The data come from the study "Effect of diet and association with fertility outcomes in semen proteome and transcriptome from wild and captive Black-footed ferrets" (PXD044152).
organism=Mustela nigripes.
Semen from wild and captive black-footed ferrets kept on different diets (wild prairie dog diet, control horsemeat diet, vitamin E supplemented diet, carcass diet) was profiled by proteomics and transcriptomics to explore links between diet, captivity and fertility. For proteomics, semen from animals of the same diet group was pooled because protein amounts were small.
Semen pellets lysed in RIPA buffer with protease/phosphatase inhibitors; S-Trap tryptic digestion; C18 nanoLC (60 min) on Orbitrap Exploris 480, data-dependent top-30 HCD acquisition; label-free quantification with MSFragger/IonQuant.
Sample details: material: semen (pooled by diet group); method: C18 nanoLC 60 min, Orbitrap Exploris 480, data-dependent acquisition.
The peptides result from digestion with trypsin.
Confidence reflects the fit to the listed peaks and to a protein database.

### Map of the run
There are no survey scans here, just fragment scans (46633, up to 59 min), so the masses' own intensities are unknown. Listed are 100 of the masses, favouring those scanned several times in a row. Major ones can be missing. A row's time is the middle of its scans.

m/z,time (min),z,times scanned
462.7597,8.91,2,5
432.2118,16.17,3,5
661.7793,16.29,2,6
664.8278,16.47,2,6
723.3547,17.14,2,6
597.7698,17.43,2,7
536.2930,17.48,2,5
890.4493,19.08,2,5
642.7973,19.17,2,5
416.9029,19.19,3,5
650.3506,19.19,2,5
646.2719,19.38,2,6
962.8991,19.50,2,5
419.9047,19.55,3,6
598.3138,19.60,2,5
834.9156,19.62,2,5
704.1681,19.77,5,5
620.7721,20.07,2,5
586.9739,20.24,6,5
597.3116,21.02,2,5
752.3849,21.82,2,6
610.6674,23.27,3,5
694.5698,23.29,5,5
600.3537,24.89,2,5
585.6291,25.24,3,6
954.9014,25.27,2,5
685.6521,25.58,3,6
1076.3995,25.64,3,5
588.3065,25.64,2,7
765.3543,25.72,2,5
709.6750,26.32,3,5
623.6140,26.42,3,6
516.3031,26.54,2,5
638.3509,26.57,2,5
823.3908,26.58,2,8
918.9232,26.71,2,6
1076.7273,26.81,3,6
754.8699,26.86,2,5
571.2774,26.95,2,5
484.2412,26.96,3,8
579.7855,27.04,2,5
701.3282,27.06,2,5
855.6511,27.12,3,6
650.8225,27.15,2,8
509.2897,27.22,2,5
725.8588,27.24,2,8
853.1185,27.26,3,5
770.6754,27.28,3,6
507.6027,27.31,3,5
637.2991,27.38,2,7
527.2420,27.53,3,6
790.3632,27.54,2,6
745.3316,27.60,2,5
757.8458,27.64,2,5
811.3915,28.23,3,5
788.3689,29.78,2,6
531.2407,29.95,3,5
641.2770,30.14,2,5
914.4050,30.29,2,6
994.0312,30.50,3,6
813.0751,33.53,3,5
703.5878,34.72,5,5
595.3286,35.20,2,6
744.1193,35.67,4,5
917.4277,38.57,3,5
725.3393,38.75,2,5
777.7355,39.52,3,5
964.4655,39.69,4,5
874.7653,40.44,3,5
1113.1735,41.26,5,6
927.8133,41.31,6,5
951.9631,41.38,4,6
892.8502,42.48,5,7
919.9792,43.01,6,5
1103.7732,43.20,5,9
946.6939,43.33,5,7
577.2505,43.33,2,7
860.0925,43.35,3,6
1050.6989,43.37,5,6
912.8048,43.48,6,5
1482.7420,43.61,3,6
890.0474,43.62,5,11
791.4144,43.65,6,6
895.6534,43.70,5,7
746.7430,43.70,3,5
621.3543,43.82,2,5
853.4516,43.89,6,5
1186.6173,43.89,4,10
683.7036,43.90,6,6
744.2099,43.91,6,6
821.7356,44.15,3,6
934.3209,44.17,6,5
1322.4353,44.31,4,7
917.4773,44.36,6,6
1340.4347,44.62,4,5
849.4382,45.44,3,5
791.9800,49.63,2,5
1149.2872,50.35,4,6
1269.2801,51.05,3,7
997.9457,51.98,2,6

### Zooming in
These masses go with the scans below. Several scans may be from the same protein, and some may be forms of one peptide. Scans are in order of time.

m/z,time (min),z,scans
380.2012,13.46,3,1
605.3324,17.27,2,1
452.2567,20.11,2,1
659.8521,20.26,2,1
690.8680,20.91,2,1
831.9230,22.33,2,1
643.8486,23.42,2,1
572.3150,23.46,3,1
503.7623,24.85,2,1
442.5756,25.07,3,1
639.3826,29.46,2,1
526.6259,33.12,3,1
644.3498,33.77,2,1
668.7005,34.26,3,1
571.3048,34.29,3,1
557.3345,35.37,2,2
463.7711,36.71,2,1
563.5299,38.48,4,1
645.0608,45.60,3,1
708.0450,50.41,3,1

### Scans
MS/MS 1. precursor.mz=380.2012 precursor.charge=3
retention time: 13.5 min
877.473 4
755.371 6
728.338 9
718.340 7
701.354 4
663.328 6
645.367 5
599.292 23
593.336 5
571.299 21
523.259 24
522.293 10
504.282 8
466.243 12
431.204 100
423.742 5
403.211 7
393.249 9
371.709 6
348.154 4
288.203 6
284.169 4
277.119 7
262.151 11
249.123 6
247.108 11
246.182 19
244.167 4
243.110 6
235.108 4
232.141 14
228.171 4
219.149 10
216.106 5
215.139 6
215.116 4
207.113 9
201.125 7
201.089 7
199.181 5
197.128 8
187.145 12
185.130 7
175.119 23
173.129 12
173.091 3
Putative peptide: EYRPAEFVK [90%]
Matched peaks: internal AE-CO (173.091) | y3(2+) (197.128) | internal AE (201.089) | b3-H2O(2+) (216.106) | y2-H2O (228.171) | y2 (246.182) | internal EF-CO (249.123) | internal EF (277.119) | internal AEF (348.154) | y3 (393.249) | y7(2+) (423.742) | b3-H2O (431.204) | y4-H2O (504.282) | y4 (522.293) | y5 (593.336) | b5-H2O (599.292) | b6-H2O (728.338)

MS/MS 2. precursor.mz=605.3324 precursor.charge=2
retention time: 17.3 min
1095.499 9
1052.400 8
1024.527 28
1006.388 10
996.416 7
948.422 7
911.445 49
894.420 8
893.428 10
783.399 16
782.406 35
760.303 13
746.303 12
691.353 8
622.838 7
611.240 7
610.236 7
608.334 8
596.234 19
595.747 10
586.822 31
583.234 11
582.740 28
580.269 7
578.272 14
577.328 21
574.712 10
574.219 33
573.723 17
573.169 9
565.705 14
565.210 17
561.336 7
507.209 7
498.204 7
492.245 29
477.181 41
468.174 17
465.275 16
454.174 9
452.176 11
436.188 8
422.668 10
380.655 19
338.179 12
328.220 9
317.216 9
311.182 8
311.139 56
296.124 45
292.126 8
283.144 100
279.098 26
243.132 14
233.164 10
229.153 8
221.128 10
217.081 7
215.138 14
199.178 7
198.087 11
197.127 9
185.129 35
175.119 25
Putative peptide: AIIESSYQVAK selected as M+1 [99%]
Matched peaks: b2 (185.129) | y3 (317.216) | y5 (608.334) | y7 (782.406) | y8-H2O (893.428) | y8-NH3 (894.420) | y8 (911.445) | y9 (1024.527)

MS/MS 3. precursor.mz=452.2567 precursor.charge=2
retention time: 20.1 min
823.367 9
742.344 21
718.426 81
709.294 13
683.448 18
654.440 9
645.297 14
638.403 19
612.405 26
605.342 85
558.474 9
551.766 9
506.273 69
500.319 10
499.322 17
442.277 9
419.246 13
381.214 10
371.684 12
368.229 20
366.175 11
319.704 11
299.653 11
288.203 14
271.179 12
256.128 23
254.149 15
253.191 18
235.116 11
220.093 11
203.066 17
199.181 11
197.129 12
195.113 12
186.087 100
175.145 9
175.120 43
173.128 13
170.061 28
Putative peptide: GQIVSMIR [99%]
Matched peaks: y1 (175.120) | b2 (186.087) | a3 (271.179) | y2 (288.203) | b4-NH3 (381.214) | y3 (419.246) | y4 (506.273) | y5 (605.342) | y6 (718.426)

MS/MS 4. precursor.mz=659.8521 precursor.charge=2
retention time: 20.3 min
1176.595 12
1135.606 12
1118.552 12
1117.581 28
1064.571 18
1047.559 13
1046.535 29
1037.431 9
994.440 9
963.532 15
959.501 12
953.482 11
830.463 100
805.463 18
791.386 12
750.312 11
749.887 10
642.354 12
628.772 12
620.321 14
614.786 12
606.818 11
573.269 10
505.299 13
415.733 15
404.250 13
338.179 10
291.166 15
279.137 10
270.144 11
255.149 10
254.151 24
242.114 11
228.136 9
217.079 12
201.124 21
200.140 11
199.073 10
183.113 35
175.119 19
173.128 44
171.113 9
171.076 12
Putative peptide: VTASEPLDTLGSK selected as M+1 [99%]
Matched peaks: internal LG (171.113) | a2 (173.128) | b2-H2O (183.113) | b2 (201.124) | b3-H2O (254.151) | y3 (291.166) | y4 (404.250) | y8(2+) (415.733) | y5 (505.299) | y6 (620.321) | y8 (830.463) | y9 (959.501) | y10 (1046.535) | y11 (1117.581)

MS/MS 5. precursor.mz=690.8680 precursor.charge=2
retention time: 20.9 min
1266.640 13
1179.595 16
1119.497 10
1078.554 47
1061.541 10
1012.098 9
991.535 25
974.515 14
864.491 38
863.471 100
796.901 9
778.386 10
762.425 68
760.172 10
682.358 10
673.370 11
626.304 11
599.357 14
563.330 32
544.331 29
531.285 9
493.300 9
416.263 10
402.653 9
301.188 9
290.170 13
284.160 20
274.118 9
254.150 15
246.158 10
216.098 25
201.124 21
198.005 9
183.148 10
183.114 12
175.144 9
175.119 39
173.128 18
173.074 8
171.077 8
Putative peptide: LSTSQTAQFQIR selected as M+1 [99%]
Matched peaks: a2 (173.128) | y1 (175.119) | b2-H2O (183.114) | b2 (201.124) | internal SQ (216.098) | b3-H2O (284.160) | y3 (416.263) | y4 (563.330) | y6 (762.425) | y7 (863.471) | y8-NH3 (974.515) | y8 (991.535) | y9-NH3 (1061.541) | y9 (1078.554) | y10 (1179.595) | y11 (1266.640)

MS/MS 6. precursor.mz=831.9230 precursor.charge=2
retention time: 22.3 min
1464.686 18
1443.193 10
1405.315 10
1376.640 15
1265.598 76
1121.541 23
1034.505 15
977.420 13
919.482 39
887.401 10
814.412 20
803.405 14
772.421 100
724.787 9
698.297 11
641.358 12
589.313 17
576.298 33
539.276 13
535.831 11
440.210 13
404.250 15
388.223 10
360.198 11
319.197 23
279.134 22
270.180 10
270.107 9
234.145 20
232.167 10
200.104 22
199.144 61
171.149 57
Putative peptide: VVAQGSSDFPVGDAVSK [99%]
Matched peaks: a2 (171.149) | b2 (199.144) | internal AQ (200.104) | y2 (234.145) | b3 (270.180) | y4 (404.250) | internal PVGDA (440.210) | y6 (576.298) | y8 (772.421) | y9 (919.482) | y10 (1034.505) | y11 (1121.541) | y13 (1265.598) | y14-NH3 (1376.640) | y15 (1464.686)

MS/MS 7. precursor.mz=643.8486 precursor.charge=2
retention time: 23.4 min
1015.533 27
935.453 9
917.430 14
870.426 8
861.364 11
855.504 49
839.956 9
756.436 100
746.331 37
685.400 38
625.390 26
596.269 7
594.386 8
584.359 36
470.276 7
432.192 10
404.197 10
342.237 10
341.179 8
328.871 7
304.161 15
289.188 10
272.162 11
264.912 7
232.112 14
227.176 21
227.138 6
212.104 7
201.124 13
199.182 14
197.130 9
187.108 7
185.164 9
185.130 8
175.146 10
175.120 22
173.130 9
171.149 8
Putative peptide: TGLC(cam)VATPAQIR [99%]
Matched peaks: y1 (175.120) | b3 (272.162) | a4 (404.197) | b4 (432.192) | y4-NH3 (470.276) | y5 (584.359) | y6 (685.400) | y7 (756.436) | y8 (855.504) | y9 (1015.533)

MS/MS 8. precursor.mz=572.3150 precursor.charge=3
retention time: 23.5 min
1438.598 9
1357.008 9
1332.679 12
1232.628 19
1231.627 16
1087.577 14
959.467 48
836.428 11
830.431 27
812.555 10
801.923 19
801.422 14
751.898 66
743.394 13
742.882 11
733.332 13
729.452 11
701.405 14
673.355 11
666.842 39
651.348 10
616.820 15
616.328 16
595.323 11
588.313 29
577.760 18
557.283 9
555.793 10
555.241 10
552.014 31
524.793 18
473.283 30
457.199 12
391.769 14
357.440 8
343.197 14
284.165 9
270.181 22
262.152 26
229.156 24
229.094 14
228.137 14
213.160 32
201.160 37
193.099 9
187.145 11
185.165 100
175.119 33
Putative peptide: LVGLTGSKEEIDQVAR [99%]
Matched peaks: y1 (175.119) | a2 (185.165) | b2 (213.160) | b3 (270.181) | y4 (473.283) | y5 (588.313) | y12(2+) (666.842) | y14-H2O(2+) (742.882) | y14(2+) (751.898) | y15(2+) (801.422) | y15(2+)+i (801.923) | y7 (830.431) | y9 (1087.577) | y11 (1231.627) | y11+i (1232.628) | y12 (1332.679)

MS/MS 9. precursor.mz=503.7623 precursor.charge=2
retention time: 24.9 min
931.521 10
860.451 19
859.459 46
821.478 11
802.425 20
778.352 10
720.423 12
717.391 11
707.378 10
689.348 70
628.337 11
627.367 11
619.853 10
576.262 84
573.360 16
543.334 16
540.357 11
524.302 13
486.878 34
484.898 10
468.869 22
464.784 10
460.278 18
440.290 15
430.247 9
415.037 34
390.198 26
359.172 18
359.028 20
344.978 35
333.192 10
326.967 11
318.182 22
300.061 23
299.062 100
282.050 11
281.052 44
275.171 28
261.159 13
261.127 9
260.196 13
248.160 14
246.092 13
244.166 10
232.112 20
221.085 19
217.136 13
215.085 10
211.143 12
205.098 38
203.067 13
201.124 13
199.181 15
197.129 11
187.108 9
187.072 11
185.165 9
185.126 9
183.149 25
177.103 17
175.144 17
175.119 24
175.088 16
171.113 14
Putative peptide: FGLLGEDGAK [99%]
Matched peaks: a2 (177.103) | y2-NH3 (201.124) | b2 (205.098) | y3 (275.171) | b3 (318.182) | y4 (390.198) | y6 (576.262) | y7 (689.348) | y8 (802.425) | y9 (859.459)

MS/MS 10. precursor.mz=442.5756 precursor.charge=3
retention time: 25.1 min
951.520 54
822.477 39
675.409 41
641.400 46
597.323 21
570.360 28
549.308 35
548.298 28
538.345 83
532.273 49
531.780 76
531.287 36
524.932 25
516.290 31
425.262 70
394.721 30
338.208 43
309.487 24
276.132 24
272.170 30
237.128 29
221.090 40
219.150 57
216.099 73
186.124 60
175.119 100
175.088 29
Putative peptide: VFQEFHLHLR [99%]
Matched peaks: y1 (175.119) | a2 (219.150) | y5(2+) (338.208) | y3 (425.262) | y8-H2O(2+) (531.287) | y8-NH3(2+) (531.780) | y4 (538.345) | y5 (675.409) | y6 (822.477) | y7 (951.520)

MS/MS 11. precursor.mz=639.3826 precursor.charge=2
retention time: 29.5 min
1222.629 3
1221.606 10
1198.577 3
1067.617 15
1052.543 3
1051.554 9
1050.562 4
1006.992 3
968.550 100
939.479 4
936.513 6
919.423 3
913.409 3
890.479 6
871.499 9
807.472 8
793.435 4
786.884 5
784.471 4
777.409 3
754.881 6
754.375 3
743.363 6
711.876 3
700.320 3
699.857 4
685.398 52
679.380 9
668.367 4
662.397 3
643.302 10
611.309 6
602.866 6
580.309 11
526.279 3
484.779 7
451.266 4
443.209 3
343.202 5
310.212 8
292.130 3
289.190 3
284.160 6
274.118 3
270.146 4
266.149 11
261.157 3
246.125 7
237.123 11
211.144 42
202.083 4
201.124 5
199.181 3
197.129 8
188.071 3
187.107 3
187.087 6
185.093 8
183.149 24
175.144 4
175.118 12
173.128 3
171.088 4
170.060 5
Putative peptide: LPVPSVPATIQR [99%]
Matched peaks: y1 (175.118) | a2 (183.149) | internal PS (185.093) | internal SV (187.107) | internal PV (197.129) | b2 (211.144) | internal VPS-H2O (266.149) | internal PAT (270.146) | internal VPS (284.160) | b3 (310.212) | y6(2+) (343.202) | y9(2+) (484.779) | y6-NH3 (668.367) | y6 (685.398) | y7 (784.471) | y8 (871.499) | y9 (968.550) | y10 (1067.617)
Likely also present: ASWSSLSM(ox)DEKVELYR (3+), giving y3 (451.266) | y4 (580.309) | y5 (679.380) | y6 (807.472) | y7 (936.513) | y9 (1198.577)

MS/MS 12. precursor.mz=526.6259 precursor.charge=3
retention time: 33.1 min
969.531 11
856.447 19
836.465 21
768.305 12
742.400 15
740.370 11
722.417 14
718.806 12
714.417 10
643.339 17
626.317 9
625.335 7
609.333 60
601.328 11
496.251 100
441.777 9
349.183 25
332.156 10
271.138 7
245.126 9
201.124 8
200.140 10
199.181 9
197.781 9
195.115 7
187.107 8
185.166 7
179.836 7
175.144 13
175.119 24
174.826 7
Putative peptide: KTDIQGVNLLFSSR [99%]
Matched peaks: y1 (175.119) | y2-NH3 (245.126) | internal GVN (271.138) | y3-NH3 (332.156) | y3 (349.183) | y4 (496.251) | y5 (609.333) | b6-H2O (625.335) | b6-NH3 (626.317) | b6 (643.339) | a7 (714.417) | y6 (722.417) | b7 (742.400) | y7 (836.465) | b8 (856.447) | b9 (969.531)

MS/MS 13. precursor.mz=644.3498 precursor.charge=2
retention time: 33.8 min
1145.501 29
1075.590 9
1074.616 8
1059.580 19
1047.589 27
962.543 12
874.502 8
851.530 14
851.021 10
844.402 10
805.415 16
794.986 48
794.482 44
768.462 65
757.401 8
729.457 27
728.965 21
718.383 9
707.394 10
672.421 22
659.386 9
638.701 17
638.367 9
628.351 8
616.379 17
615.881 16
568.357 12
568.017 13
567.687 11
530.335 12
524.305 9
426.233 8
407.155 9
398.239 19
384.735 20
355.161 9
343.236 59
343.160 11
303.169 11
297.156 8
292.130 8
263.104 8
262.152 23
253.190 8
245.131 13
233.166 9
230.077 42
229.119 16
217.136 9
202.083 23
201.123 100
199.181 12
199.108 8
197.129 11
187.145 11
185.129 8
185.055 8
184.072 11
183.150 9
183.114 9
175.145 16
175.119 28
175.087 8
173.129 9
Putative peptide: DISGFPASGIPVK [90%]
Matched peaks: a2 (201.123) | b2 (229.119) | internal SGF (292.130) | y3 (343.236) | b4-H2O (355.161) | y8(2+) (384.735) | internal PASGI (426.233) | y8 (768.462) | y11 (1059.580)

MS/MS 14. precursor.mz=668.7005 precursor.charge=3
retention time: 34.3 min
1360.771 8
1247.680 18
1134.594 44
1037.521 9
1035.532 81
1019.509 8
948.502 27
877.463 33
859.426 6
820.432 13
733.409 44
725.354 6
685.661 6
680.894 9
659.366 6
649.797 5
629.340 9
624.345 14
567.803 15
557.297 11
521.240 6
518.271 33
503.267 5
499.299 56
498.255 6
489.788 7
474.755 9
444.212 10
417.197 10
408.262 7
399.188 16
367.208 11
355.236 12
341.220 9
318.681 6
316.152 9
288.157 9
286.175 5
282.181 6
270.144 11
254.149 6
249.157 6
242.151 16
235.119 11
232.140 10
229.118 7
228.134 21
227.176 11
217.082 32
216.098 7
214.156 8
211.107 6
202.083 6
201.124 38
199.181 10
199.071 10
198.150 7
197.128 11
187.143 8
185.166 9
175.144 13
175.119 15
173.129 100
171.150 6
Putative peptide: SISEVQLLVSAGSPHPAVGR [99%]
Matched peaks: a2 (173.129) | y1 (175.119) | internal SE-H2O (199.071) | internal LL-CO (199.181) | b2 (201.124) | internal EV-H2O (211.107) | internal QL-CO (214.156) | internal SAG (216.098) | internal SE (217.082) | internal LL (227.176) | internal VQ (228.134) | internal EV (229.118) | y2 (232.140) | internal PH (235.119) | internal QL (242.151) | b3-H2O (270.144) | b3 (288.157) | internal SEV (316.152) | y6(2+) (318.681) | internal VQL (341.220) | internal QLL (355.236) | y7(2+) (367.208) | b4-H2O (399.188) | b4 (417.197) | y10(2+) (474.755) | b5-H2O (498.255) | y5 (499.299) | y11(2+) (518.271) | y12(2+) (567.803) | y13(2+) (624.345) | y14(2+) (680.894) | y7 (733.409) | y8 (820.432) | y9 (877.463) | y10 (948.502) | y11 (1035.532) | y12 (1134.594) | y13 (1247.680) | y14 (1360.771)

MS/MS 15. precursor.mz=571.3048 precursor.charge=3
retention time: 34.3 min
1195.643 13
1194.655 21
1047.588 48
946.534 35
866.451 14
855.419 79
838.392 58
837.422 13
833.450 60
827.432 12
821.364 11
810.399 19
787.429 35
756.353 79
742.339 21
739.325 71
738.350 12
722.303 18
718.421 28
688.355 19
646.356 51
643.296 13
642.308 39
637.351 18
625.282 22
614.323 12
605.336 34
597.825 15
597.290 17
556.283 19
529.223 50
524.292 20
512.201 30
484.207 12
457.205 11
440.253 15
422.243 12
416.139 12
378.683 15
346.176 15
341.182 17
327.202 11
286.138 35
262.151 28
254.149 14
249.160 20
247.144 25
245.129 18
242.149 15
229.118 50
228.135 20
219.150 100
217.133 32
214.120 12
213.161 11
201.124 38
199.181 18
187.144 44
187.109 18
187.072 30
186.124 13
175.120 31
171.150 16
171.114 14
Putative peptide: FVSSPFTLDLSNTKR [99%]
Matched peaks: y1 (175.120) | a2 (219.150) | b2 (247.144) | internal PFT (346.176) | y9(2+) (524.292) | y10(2+) (597.825) | y5 (605.336) | y11-H2O(2+) (637.351) | y11(2+) (646.356) | y6 (718.421) | y7 (833.450) | y8 (946.534) | y9 (1047.588) | y10 (1194.655)

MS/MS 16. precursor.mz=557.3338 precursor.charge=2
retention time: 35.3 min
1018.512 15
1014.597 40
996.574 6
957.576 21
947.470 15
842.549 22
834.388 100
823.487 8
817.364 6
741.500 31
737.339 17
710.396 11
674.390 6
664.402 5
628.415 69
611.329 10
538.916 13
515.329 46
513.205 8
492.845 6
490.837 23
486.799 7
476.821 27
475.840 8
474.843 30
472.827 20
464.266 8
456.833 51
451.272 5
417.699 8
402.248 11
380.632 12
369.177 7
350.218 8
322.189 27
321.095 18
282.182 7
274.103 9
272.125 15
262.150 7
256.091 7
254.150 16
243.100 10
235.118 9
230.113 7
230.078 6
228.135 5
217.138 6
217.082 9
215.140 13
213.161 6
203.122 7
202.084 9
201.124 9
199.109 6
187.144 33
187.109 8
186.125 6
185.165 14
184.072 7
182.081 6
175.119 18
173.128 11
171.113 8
Putative peptide: VGDTLILNLR [99%]
Matched peaks: y1 (175.119) | internal GDT-H2O (256.091) | b3 (272.125) | internal GDT (274.103) | y3 (402.248) | y4 (515.329) | y5 (628.415) | y6 (741.500) | y7 (842.549) | y8 (957.576) | y9 (1014.597)

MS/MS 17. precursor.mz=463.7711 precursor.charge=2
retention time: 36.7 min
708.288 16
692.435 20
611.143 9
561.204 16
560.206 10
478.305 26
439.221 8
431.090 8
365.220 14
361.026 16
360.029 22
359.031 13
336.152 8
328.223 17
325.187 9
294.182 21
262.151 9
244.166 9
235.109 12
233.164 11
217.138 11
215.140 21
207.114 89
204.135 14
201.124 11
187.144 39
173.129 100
Putative peptide: SFTIIAFK [99%]
Matched peaks: a2 (207.114) | b2 (235.109) | y2 (294.182) | internal TII (328.223) | b3 (336.152) | y3 (365.220) | y4 (478.305) | y6 (692.435)

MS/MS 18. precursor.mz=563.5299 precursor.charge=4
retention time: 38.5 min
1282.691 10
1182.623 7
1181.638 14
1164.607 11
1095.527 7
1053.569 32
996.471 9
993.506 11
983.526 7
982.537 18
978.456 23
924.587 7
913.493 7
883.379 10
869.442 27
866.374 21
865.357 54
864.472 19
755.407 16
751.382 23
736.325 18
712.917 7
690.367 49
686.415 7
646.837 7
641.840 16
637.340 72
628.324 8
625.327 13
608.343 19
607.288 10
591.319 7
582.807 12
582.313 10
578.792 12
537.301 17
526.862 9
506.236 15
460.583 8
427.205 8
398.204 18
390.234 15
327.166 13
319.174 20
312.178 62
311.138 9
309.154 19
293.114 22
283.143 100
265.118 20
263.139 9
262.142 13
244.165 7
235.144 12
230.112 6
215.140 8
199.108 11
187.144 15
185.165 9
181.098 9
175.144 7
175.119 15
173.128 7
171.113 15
Putative peptide: EGSIHTEEIVYELNPLDHR [99%]
Matched peaks: y1 (175.119) | y2 (312.178) | y5(2+) (319.174) | y3 (427.205) | b5-H2O (506.236) | y9(2+) (578.792) | b6-H2O (607.288) | y10(2+) (628.324) | y5 (637.340) | b7-H2O (736.325) | y6 (751.382) | y7 (864.472) | b8-H2O (865.357) | b8 (883.379) | b9-H2O (978.456) | y8 (993.506) | b9 (996.471) | b10 (1095.527)

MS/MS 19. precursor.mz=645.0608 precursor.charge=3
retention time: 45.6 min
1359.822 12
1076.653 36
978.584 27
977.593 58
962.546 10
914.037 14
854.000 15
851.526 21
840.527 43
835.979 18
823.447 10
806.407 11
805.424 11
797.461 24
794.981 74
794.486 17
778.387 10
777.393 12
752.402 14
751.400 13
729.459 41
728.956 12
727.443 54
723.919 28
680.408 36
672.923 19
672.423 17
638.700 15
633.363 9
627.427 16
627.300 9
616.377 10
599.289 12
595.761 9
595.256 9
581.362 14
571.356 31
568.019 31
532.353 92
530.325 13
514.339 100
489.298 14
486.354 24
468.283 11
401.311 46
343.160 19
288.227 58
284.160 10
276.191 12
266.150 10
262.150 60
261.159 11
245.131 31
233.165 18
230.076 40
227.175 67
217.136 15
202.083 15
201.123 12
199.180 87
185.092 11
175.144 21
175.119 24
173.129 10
Putative peptide: LLLFSPSVVHLGVPLSVR [99%]
Matched peaks: y1 (175.119) | a2 (199.180) | b2 (227.175) | internal PSV-H2O (266.150) | internal PSV (284.160) | y9(2+) (489.298) | y10-NH3(2+) (530.325) | y5 (571.356) | y13(2+) (680.408) | y14(2+) (723.919) | y7 (727.443) | y15(2+) (797.461) | y8 (840.527) | y16(2+) (854.000) | y9 (977.593) | y10 (1076.653) | y13 (1359.822)

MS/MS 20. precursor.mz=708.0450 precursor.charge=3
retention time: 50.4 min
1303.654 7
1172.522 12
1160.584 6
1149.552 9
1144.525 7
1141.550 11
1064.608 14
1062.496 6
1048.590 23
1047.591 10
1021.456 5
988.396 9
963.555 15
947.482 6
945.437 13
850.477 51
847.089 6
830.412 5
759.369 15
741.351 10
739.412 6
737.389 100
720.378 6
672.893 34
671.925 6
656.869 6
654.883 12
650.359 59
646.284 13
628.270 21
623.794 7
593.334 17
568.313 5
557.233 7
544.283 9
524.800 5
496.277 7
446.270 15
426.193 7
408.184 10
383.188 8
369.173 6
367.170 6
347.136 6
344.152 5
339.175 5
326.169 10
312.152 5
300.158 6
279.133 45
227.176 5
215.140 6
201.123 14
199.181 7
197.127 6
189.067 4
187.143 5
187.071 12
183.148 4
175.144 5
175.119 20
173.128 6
Putative peptide: EGLSGMAIADITLLSGFSALR [99%]
Matched peaks: internal LS-CO (173.128) | y1 (175.119) | b2 (187.071) | internal IT-CO (187.143) | internal GM (189.067) | internal IT-H2O (197.127) | internal LL-CO (199.181) | internal LS (201.123) | internal IT (215.140) | internal LL (227.176) | b3 (300.158) | internal SGMA (347.136) | b4-H2O (369.173) | b5-H2O (426.193) | y4 (446.270) | b6-H2O (557.233) | y5 (593.334) | b7-H2O (628.270) | b7 (646.284) | y6 (650.359) | y7-NH3 (720.378) | y7 (737.389) | b8-H2O (741.351) | b8 (759.369) | b9 (830.412) | y8 (850.477) | b10 (945.437) | y9 (963.555) | y10-NH3 (1047.591) | y10 (1064.608) | b12-H2O (1141.550)

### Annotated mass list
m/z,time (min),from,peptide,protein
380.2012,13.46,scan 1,EYRPAEFVK,Complement C4A (Rodgers blood group) (M3YGK4)
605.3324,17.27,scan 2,AIIESSYQVAK selected as M+1,CPT1B
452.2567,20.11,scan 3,GQIVSMIR,Complement C4A (Rodgers blood group) (M3YGK4)
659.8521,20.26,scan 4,VTASEPLDTLGSK selected as M+1,Complement C4A (Rodgers blood group) (M3YGK4)
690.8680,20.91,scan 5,LSTSQTAQFQIR selected as M+1,CPT1B
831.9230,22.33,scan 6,VVAQGSSDFPVGDAVSK,Complement C4A (Rodgers blood group) (M3YGK4)
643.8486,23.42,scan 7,TGLC(cam)VATPAQIR,Complement C4A (Rodgers blood group) (M3YGK4)
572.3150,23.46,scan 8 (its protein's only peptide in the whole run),LVGLTGSKEEIDQVAR,SCO1 (rests on one peptide)
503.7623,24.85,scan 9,FGLLGEDGAK,Complement C4A (Rodgers blood group) (M3YGK4)
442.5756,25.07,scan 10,VFQEFHLHLR,Complement C4A (Rodgers blood group) (M3YGK4)
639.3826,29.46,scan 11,LPVPSVPATIQR,CPT1B
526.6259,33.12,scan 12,KTDIQGVNLLFSSR,Complement C4A (Rodgers blood group) (M3YGK4)
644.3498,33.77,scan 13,DISGFPASGIPVK,Complement C4A (Rodgers blood group) (M3YGK4)
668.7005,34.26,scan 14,SISEVQLLVSAGSPHPAVGR,Complement C4A (Rodgers blood group) (M3YGK4)
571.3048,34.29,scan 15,FVSSPFTLDLSNTKR,Complement C4A (Rodgers blood group) (M3YGK4)
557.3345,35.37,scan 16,VGDTLILNLR,Complement C4A (Rodgers blood group) (M3YGK4)
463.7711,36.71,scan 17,SFTIIAFK,CPT1B
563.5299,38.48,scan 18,EGSIHTEEIVYELNPLDHR,Complement C4A (Rodgers blood group) (M3YGK4)
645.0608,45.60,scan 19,LLLFSPSVVHLGVPLSVR,Complement C4A (Rodgers blood group) (M3YGK4)
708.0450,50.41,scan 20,EGLSGMAIADITLLSGFSALR,Complement C4A (Rodgers blood group) (M3YGK4)

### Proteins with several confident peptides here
- Scans 1, 3, 4, 6, 7, 9, 10, 12, 13, 14, 15, 16, 18, 19 and 20: 15 peptides of Complement C4A (Rodgers blood group) (M3YGK4, Mustela putorius). These scans cover residues 23-40, 124-137, 283-292, 361-375, 391-403, 438-457, 483-492, 512-519, 579-587, 815-836, 911-927, 934-952, 978-990 and 1476-1496 of its 1822 residues.
- Scans 2, 5, 11 and 17: 4 peptides of Carnitine O-palmitoyltransferase 1, muscle isoform (CPT1B, M3XS86, Mustela putorius). These scans cover residues 176-187, 456-463, 528-538 and 684-695 of its 772 residues.